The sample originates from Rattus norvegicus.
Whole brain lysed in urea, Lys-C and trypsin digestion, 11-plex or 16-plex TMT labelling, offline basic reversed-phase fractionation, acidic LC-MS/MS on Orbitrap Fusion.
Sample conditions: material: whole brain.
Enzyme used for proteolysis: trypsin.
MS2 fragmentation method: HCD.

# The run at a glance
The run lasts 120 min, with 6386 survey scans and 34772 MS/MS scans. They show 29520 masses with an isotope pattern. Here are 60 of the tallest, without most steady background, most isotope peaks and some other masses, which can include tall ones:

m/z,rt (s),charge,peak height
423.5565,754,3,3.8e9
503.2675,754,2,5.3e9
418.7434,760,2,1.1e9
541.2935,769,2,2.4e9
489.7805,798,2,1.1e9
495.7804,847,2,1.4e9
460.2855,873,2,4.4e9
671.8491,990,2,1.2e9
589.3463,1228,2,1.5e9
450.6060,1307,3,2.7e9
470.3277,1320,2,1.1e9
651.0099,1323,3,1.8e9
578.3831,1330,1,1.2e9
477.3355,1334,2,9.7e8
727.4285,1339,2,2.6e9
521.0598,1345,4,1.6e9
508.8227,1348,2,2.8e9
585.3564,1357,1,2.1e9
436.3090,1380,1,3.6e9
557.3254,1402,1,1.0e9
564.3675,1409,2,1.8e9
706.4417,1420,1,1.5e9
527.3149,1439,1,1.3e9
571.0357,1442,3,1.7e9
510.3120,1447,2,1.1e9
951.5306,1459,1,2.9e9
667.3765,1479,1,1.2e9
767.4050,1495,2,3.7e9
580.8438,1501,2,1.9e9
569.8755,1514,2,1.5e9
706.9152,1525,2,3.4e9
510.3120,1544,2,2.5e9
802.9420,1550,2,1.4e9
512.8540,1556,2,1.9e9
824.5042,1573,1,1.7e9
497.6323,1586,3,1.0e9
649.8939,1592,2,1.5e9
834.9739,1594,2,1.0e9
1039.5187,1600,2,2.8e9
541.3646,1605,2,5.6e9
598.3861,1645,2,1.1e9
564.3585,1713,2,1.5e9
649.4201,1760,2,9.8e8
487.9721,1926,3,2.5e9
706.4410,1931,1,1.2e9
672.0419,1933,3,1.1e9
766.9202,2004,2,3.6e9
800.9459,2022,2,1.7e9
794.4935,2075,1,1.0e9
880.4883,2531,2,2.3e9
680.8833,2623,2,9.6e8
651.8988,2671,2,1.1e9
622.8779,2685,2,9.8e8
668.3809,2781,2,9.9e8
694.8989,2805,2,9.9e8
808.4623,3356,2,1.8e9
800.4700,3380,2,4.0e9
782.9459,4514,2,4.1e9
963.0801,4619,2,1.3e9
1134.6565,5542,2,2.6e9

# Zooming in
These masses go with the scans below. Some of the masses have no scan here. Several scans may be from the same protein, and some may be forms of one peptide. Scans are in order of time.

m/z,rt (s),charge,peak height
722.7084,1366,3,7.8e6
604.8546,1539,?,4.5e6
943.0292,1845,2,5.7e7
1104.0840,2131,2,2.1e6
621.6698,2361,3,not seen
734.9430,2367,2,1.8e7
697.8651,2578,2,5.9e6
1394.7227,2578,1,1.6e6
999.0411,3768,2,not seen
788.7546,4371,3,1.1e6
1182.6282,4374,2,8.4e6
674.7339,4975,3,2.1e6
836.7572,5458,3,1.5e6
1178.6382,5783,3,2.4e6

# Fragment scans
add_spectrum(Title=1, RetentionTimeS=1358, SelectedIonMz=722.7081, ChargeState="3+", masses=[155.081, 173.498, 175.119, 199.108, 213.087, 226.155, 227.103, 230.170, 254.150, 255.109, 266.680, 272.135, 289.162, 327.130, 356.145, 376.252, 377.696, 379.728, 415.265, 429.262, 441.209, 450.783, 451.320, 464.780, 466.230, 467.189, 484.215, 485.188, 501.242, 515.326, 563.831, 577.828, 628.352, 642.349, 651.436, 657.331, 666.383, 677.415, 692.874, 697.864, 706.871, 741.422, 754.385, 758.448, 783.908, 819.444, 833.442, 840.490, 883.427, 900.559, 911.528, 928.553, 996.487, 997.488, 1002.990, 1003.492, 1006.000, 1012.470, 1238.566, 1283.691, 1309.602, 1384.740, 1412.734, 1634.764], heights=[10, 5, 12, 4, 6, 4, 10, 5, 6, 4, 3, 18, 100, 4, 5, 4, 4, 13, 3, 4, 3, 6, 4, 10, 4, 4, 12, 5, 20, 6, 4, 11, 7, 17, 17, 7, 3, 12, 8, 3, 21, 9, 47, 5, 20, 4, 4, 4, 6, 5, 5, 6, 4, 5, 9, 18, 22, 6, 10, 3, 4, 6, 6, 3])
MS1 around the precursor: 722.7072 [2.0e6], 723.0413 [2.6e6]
Ions assigned:
155.081: internal PG
175.119: y1
199.108: internal PE-CO
213.087: internal PD
227.103: internal PE
254.150: internal PGV
266.680: b2++
272.135: y2-NH3
289.162: y2
327.130: internal PDN
356.145: internal PEE
376.252: b1
377.696: y7++
379.728: b4++
429.262: b5++
464.780: b6++
466.230: internal PGVPD
484.215: y4-NH3
485.188: internal PEEE
501.242: y4
515.326: b2-NH3
577.828: b8++
642.349: b9++
657.331: y6
697.864: b10-H2O++
706.871: b10++
741.422: b4-NH3
754.385: y7
758.448: b4
783.908: b12++
833.442: b13++
840.490: b5-NH3
883.427: y8
900.559: a6
911.528: b6-NH3
928.553: b6
1012.470: y9
1238.566: y11
1283.691: b9
1309.602: y12
1384.740: a10
1412.734: b10
1634.764: y15
Possible peptides:
- [TMTpro]-ARPEVAPEEEPGVPDNR, 99%
Protein: RCG54042, isoform CRA_b (rCG_54042, A6JB88)

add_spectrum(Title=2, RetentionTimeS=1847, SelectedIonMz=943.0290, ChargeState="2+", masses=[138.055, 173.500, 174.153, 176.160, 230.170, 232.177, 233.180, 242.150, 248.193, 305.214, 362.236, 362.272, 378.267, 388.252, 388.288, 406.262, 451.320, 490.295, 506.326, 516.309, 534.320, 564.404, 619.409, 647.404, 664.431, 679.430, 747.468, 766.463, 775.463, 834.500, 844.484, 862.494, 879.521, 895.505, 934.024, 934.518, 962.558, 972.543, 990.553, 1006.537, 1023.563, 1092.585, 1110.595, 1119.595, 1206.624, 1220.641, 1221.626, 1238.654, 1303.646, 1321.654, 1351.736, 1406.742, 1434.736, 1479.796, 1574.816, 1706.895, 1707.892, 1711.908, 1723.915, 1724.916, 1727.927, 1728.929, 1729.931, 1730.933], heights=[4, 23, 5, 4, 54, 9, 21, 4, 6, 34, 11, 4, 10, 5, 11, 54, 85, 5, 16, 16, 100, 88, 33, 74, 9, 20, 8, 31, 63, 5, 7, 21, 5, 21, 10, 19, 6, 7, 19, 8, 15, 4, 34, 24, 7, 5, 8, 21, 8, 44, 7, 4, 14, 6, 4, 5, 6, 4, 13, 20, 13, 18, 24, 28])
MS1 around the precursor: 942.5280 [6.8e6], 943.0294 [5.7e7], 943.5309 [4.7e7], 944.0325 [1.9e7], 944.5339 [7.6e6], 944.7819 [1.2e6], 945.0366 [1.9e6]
Ions assigned:
242.150: internal QI
305.214: tag ion
378.267: a1
406.262: b1
451.320: y1
506.326: a2
516.309: b2-H2O
534.320: b2
564.404: y2
619.409: a3
647.404: b3
679.430: y3
747.468: a4
766.463: y4
775.463: b4
834.500: a5
844.484: b5-H2O
862.494: b5
895.505: y5
934.024: prec-H2O++
934.518: prec-NH3++
962.558: a6
972.543: b6-H2O
990.553: b6
1006.537: y6-NH3
1023.563: y6
1092.585: y7-H2O
1110.595: y7
1119.595: b7
1206.624: b8
1220.641: y8-H2O
1221.626: y8-NH3
1238.654: y8
1303.646: b9-H2O
1321.654: b9
1351.736: y9
1406.742: a10
1434.736: b10
1479.796: y10
Possible peptides:
- [TMTpro]-TQIQSQESDLK[TMTpro], 99%
Protein: Epidermal growth factor receptor substrate 15-like 1 (Eps15l1, A0A8I6A726)

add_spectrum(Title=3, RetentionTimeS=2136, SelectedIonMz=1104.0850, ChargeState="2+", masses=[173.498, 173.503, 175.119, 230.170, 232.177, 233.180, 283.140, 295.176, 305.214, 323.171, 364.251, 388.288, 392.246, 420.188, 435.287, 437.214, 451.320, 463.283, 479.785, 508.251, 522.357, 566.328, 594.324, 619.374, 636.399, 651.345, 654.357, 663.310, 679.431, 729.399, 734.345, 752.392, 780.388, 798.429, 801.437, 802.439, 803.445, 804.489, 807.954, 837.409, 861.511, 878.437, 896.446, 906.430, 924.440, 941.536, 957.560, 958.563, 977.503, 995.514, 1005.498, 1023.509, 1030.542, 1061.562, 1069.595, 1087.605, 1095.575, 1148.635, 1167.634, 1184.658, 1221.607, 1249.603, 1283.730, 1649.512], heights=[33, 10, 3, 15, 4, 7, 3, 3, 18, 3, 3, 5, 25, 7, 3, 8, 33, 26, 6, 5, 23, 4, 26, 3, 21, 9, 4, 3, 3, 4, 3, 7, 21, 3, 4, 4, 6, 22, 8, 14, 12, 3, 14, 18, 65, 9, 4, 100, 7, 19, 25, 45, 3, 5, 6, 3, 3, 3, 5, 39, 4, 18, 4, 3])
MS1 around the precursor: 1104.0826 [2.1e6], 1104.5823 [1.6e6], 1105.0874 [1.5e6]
Ions assigned:
283.140: internal PAN
305.214: tag ion
323.171: internal PGPA
364.251: a1
392.246: b1
435.287: a2
437.214: internal PGPAN
451.320: y1
463.283: b2
508.251: internal PGPANA
522.357: y2
566.328: a3
594.324: b3
619.374: y3-NH3
636.399: y3
651.345: b4
752.392: a5
780.388: b5
804.489: y5
837.409: b6
861.511: y6
896.446: a7
906.430: b7-H2O
924.440: b7
941.536: y7-NH3
958.563: y7
995.514: a8
1005.498: b8-H2O
1023.509: b8
1069.595: y8-H2O
1087.605: y8
1095.575: prec-NH3++
1167.634: y9-NH3
1184.658: y9
1221.607: a10
1249.603: b10
1283.730: y10
Possible peptides:
- [TMTpro]-SAMGEGSVPEPGPANAK[TMTpro], 99%
Protein: Amyloid beta precursor protein binding family B member 1 (Apbb1, P46933)

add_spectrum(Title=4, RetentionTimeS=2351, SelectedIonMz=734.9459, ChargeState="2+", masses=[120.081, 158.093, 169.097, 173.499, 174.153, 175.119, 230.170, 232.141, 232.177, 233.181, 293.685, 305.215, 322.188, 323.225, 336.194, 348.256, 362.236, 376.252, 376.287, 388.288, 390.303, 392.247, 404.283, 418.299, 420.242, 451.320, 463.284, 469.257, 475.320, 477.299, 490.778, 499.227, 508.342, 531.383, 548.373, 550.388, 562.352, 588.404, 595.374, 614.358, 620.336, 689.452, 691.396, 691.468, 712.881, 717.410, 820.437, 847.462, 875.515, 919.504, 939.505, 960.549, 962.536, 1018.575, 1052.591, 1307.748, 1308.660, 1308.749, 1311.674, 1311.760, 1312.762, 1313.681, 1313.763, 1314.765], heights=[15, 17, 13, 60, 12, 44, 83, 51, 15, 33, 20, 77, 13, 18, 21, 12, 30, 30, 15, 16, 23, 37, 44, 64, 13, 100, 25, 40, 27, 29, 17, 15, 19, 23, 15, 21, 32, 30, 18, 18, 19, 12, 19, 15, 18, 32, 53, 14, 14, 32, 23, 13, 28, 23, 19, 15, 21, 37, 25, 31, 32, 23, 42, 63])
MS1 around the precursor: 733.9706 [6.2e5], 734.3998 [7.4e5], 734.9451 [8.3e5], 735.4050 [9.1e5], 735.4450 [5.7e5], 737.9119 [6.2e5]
Ions assigned:
305.215: tag ion
392.247: b1
451.320: y1
463.284: b2
550.388: y2
562.352: b3
691.396: b4
820.437: b5
919.504: b6
1018.575: b7
Possible peptides:
- [TMTpro]-SAVEEVVK[TMTpro], 99%
Protein: a variant or close relative of E3 ubiquitin-protein ligase BRE1B (Rnf40, Q8CJB9)

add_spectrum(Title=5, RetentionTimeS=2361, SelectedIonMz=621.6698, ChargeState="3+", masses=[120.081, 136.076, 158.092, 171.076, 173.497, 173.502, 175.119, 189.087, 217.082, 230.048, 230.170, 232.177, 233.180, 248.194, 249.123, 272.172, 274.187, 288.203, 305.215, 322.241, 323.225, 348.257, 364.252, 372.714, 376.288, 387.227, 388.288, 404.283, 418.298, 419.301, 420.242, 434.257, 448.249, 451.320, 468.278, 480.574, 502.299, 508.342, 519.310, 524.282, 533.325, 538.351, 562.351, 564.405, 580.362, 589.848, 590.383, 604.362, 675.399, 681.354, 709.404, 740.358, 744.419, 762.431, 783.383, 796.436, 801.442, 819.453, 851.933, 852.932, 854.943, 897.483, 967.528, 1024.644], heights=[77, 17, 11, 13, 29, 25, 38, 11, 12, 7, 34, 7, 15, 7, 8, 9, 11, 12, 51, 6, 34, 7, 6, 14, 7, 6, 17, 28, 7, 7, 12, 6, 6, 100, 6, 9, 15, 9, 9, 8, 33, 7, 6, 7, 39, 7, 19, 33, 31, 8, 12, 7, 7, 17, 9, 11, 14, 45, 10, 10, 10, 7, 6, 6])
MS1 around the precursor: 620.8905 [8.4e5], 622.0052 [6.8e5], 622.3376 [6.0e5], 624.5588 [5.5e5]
Ions assigned:
120.081: F immonium
171.076: internal TS-H2O
189.087: internal TS
217.082: internal SE
249.123: internal FT
305.215: tag ion
376.288: a1
404.283: b1
451.320: y1
533.325: b2
562.351: y2-H2O
580.362: y2
604.362: b3
675.399: b4
709.404: y3
744.419: b5-H2O
762.431: b5
796.436: y4
801.442: b6-H2O
819.453: b6
897.483: y5
Possible peptides:
- [TMTpro]-VEAASGFTSEEK[TMTpro], 99%
Protein: Ubiquitin carboxyl-terminal hydrolase CYLD (Cyld, Q66H62)

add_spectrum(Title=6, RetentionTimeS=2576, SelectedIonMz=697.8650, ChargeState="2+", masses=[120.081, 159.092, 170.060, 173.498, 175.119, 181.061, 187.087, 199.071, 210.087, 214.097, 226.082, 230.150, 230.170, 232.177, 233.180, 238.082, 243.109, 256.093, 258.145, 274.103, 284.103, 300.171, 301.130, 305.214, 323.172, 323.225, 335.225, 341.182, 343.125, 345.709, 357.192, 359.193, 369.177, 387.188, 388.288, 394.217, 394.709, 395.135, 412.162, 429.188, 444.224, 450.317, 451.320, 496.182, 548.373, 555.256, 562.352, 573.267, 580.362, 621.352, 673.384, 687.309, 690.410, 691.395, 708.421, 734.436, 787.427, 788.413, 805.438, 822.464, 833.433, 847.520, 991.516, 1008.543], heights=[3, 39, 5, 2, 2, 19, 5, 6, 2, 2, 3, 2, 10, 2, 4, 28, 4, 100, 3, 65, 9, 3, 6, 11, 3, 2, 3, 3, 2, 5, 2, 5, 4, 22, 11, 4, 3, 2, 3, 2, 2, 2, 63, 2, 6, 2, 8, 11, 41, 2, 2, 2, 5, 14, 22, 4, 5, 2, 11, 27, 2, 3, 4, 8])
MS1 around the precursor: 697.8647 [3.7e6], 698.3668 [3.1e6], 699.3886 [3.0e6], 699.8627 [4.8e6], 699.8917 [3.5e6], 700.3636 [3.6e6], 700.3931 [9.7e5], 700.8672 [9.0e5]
Ions assigned:
159.092: W immonium
199.071: b2-H2O
243.109: internal NQ
256.093: b3-H2O
258.145: internal SGL
274.103: b3
300.171: internal LW
301.130: internal WN
305.214: tag ion
357.192: internal GLW
359.193: a4
369.177: b4-H2O
387.188: b4
429.188: internal WNQ
444.224: internal SGLW
451.320: y1
555.256: b5-H2O
562.352: y2-H2O
573.267: b5
580.362: y2
687.309: b6
690.410: y3-H2O
691.395: y3-NH3
708.421: y3
805.438: y4-NH3
822.464: y4
991.516: y5-NH3
1008.543: y5
Possible peptides:
- [Acetyl]-SSGLWNQEK[TMTpro], 99%
Protein: Ubiquitin carboxyl-terminal hydrolase CYLD (Cyld, Q66H62)

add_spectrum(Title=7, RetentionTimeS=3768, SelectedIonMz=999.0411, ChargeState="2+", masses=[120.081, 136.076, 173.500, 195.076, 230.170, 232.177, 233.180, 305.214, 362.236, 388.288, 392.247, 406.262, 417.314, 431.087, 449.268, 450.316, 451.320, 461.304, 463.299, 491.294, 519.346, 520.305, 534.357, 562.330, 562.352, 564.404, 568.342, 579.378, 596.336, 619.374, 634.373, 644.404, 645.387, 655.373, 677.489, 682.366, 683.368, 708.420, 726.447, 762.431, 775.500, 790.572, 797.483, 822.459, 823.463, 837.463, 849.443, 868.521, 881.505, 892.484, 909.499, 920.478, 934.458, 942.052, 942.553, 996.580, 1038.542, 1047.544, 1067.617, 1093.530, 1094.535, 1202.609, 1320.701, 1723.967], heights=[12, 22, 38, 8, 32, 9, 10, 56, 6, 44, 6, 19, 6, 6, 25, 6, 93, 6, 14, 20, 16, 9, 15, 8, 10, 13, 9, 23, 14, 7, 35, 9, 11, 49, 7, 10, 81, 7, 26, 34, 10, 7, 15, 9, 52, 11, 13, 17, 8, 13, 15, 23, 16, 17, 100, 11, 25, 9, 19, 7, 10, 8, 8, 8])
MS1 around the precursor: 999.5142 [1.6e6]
Ions assigned:
305.214: tag ion
451.320: y1
463.299: a1
491.294: b1
562.330: b2
562.352: y2-NH3
579.378: y2
708.420: y3
837.463: y4
934.458: b5
1047.544: b6
Possible peptides:
- [TMTpro]-WAQEDLLEEQK[TMTpro], 99%
Protein: Transcriptional adapter 3 (Tada3, Q4V8F5)

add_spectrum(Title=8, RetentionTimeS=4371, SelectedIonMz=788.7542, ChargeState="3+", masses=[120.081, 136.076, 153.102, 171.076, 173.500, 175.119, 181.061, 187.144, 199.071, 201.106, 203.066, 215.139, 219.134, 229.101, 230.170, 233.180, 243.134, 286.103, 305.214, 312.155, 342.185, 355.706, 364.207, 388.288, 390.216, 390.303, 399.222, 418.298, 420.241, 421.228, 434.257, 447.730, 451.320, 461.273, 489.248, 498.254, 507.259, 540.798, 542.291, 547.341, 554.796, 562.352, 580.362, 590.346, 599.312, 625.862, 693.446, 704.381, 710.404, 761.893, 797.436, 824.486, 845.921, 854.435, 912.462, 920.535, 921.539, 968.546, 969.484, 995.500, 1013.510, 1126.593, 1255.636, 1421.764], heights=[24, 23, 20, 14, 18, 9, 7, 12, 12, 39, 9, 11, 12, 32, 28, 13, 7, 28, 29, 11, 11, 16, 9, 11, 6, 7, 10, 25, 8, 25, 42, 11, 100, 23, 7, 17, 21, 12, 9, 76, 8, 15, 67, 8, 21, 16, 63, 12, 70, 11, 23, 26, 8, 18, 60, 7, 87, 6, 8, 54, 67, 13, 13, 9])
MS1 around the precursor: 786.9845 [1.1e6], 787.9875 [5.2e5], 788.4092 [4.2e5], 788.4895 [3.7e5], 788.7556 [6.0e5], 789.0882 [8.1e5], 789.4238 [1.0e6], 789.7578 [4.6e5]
Ions assigned:
136.076: Y immonium
187.144: internal TL-CO
201.106: internal PM-CO
203.066: internal SD
215.139: internal TL
229.101: internal PM
243.134: internal LE
305.214: tag ion
342.185: internal PML
434.257: b1
451.320: y1
461.273: y5++
547.341: b2
562.352: y2-H2O
580.362: y2
693.446: y3
710.404: b3
797.436: b4
824.486: y4
912.462: b5
921.539: y5
995.500: b6-H2O
1013.510: b6
1126.593: b7
1255.636: b8
Possible peptides:
- [TMTpro]-EIYSDTLESTPMLEK[TMTpro], 99%
Protein: Inositol polyphosphate-5-phosphatase A (Inpp5a, D3ZZX1)

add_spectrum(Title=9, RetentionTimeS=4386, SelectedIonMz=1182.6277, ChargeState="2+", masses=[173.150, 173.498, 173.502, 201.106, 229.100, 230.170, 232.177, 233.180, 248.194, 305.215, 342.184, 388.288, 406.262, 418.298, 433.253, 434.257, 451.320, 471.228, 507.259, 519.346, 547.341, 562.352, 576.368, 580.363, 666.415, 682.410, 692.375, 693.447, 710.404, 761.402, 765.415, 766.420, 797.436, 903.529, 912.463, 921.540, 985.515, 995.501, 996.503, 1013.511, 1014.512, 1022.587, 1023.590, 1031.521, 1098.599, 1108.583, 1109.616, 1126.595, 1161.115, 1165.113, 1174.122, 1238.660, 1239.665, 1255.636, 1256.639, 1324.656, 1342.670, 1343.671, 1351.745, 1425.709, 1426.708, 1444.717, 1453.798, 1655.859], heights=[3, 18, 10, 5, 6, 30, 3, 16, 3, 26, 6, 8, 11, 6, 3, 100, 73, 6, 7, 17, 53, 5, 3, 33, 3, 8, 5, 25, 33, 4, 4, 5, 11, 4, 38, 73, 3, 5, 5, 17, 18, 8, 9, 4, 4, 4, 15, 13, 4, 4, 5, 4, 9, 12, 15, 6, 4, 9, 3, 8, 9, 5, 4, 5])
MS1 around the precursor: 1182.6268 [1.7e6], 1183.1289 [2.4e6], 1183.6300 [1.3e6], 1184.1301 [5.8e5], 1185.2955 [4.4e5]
The same neutral mass as scan 8, at another charge and at about the same time. Shared peaks include scan 8's b5, b6, b7, b8, y1, y2, y3 and y5.
Ions assigned:
201.106: internal PM-CO
229.100: internal PM
305.215: tag ion
342.184: internal PML
406.262: a1
434.257: b1
451.320: y1
471.228: internal PMLE
519.346: a2
547.341: b2
562.352: y2-H2O
580.363: y2
682.410: a3
693.447: y3
710.404: b3
797.436: b4
903.529: y5-H2O
912.463: b5
921.540: y5
985.515: a6
995.501: b6-H2O
996.503: b6-H2O isotope
1013.511: b6
1014.512: b6 isotope
1022.587: y6
1023.590: y6 isotope
1098.599: a7
1108.583: b7-H2O
1109.616: y7
1126.595: b7
1174.122: prec-NH3++
1238.660: y8
1255.636: b8
1256.639: b8 isotope
1324.656: b9-H2O
1342.670: b9
1351.745: y9
1425.709: b10-H2O
1426.708: b10-H2O isotope
Possible peptides:
- [TMTpro]-EIYSDTLESTPMLEK[TMTpro], 99%
Protein: Inositol polyphosphate-5-phosphatase A (Inpp5a, D3ZZX1)

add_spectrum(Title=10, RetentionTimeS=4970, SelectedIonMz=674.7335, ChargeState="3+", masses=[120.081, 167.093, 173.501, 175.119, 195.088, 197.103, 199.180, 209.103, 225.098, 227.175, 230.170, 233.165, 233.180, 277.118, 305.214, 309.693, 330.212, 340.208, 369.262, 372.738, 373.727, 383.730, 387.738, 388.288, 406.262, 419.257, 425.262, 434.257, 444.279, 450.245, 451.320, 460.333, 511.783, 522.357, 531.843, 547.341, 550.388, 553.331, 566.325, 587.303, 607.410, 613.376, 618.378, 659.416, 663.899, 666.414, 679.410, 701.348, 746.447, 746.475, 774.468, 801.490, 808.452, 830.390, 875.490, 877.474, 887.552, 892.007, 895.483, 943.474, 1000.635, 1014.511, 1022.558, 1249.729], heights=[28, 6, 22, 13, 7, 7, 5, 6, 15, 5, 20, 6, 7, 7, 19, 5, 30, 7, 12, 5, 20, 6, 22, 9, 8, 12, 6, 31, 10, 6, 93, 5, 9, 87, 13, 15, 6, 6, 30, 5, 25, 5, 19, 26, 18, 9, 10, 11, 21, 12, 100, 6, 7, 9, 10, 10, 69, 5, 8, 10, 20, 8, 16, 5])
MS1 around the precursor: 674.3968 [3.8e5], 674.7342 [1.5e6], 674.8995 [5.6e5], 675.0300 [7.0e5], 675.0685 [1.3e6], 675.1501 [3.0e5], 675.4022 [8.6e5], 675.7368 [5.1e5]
Ions assigned:
120.081: F immonium
197.103: internal SH-CO
199.180: internal LI-CO
209.103: internal HA
225.098: internal SH
227.175: internal LI
277.118: internal FE
305.214: tag ion
330.212: y3++
373.727: y4++
406.262: a1
434.257: b1
451.320: y1
511.783: y6++
522.357: y2
547.341: b2
618.378: b3
659.416: y3
746.447: y4
746.475: a5
774.468: b5
875.490: y5
887.552: b6
1000.635: b7
1022.558: y6
Possible peptides:
- [TMTpro]-ELAGVLIFESHAK[TMTpro], 99%
Protein: Rap guanine nucleotide exchange factor 4 (Rapgef4, D3KR63)

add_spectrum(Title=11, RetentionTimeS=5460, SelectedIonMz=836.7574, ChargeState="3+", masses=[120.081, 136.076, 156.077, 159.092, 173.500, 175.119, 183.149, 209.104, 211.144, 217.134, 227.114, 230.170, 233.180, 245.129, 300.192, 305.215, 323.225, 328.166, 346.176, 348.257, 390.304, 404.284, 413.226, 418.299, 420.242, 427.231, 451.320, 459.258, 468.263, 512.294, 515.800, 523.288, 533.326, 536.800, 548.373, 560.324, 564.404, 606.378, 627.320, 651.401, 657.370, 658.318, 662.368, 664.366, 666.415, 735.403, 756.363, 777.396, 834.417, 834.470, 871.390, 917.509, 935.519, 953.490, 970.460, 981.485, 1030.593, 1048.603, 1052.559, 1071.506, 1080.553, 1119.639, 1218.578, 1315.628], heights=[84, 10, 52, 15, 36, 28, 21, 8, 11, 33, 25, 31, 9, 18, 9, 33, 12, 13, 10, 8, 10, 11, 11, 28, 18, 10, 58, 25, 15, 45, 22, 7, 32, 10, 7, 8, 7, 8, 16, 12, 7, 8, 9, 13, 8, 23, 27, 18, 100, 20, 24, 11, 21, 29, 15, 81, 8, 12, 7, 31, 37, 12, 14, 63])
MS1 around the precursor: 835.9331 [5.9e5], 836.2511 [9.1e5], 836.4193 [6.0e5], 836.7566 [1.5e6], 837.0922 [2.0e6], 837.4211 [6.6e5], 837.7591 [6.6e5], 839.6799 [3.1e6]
Ions assigned:
120.081: F immonium
175.119: y1
183.149: internal LP-CO
211.144: internal LP
217.134: internal PF-CO
245.129: internal PF
305.215: tag ion
328.166: internal PFT-H2O
346.176: internal PFT
390.304: a1
413.226: y3
418.299: b1
459.258: internal LPFT
512.294: y4
533.326: b2
627.320: y5
658.318: y11++
662.368: b3
756.363: y6
777.396: b4
834.417: b5
871.390: y7
953.490: a6
970.460: y8
981.485: b6
1052.559: a7
1071.506: y9
1080.553: b7
1218.578: y10
1315.628: y11
Possible peptides:
- [TMTpro]-LDEDGFVLPFTVDEDVHTR, 99%
Protein: FAST kinase domain-containing protein 3, mitochondrial (Fastkd3, Q68FN9)

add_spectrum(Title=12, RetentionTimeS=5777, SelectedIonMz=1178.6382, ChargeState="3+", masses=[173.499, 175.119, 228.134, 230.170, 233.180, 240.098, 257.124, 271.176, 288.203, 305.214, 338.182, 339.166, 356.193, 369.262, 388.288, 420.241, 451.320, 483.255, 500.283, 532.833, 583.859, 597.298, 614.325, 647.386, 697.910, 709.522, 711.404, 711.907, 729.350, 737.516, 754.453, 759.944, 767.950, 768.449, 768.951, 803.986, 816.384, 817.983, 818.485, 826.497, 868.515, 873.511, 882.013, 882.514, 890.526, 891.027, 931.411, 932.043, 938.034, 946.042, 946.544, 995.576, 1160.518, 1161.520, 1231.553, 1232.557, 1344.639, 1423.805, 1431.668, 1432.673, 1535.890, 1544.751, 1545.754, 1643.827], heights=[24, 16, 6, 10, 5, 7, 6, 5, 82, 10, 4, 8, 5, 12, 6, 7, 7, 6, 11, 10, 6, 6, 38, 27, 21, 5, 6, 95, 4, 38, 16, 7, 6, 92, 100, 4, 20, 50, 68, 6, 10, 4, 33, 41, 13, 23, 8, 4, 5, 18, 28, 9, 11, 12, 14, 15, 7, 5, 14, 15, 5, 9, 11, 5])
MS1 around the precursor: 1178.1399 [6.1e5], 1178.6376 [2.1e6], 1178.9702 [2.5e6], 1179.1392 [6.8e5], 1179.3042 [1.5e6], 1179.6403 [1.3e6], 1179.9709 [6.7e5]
Ions assigned:
175.119: y1
228.134: internal VQ
257.124: internal QQ
271.176: y2-NH3
288.203: y2
305.214: tag ion
356.193: internal VQQ
369.262: b1++
483.255: y4-NH3
500.283: y4
532.833: b4++
597.298: y5-NH3
614.325: y5
647.386: b6++
709.522: a1
711.907: b7++
729.350: y6
737.516: b1
768.449: b8++
768.951: b8++ isotope
816.384: y7
817.983: b9++
818.485: b9++ isotope
882.013: b10++
882.514: b10++ isotope
931.411: y8
946.042: b11++
946.544: b11++ isotope
995.576: b12++
1160.518: y10
1161.520: y10 isotope
1231.553: y11
1232.557: y11 isotope
1344.639: y12
1431.668: y13
1432.673: y13 isotope
1535.890: b8
1544.751: y14
1545.754: y14 isotope
1643.827: y15
Possible peptides:
- [TMTpro]-K[TMTpro]PTETQELVQQVLSLATQDSDNPDLR, 99%
Protein: AP-1 complex subunit beta-1 (Ap1b1, P52303)

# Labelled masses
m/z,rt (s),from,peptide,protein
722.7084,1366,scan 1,[TMTpro]-ARPEVAPEEEPGVPDNR,"RCG54042, isoform CRA_b (A6JB88)"
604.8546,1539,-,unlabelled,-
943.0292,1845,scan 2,[TMTpro]-TQIQSQESDLK[TMTpro],Eps15l1
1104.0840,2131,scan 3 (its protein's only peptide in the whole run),[TMTpro]-SAMGEGSVPEPGPANAK[TMTpro],Apbb1 (rests on one peptide)
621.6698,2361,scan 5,[TMTpro]-VEAASGFTSEEK[TMTpro],Cyld
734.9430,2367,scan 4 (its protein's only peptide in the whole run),[TMTpro]-SAVEEVVK[TMTpro],a variant or close relative of Rnf40 (rests on one peptide)
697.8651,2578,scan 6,[Acetyl]-SSGLWNQEK[TMTpro],Cyld
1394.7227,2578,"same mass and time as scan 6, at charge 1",[Acetyl]-SSGLWNQEK[TMTpro],Cyld
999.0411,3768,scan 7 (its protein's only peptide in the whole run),[TMTpro]-WAQEDLLEEQK[TMTpro],Tada3 (rests on one peptide)
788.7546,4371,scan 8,[TMTpro]-EIYSDTLESTPMLEK[TMTpro],Inpp5a
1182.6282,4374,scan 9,[TMTpro]-EIYSDTLESTPMLEK[TMTpro],Inpp5a
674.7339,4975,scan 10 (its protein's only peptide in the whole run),[TMTpro]-ELAGVLIFESHAK[TMTpro],Rapgef4 (rests on one peptide)
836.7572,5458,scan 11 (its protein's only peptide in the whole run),[TMTpro]-LDEDGFVLPFTVDEDVHTR,Fastkd3 (rests on one peptide)
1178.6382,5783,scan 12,[TMTpro]-K[TMTpro]PTETQELVQQVLSLATQDSDNPDLR,Ap1b1

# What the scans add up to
- Scans 5 and 6: 2 peptides of Ubiquitin carboxyl-terminal hydrolase CYLD (Cyld, Q66H62). These scans cover residues 2-10 and 666-677 of its 953 residues.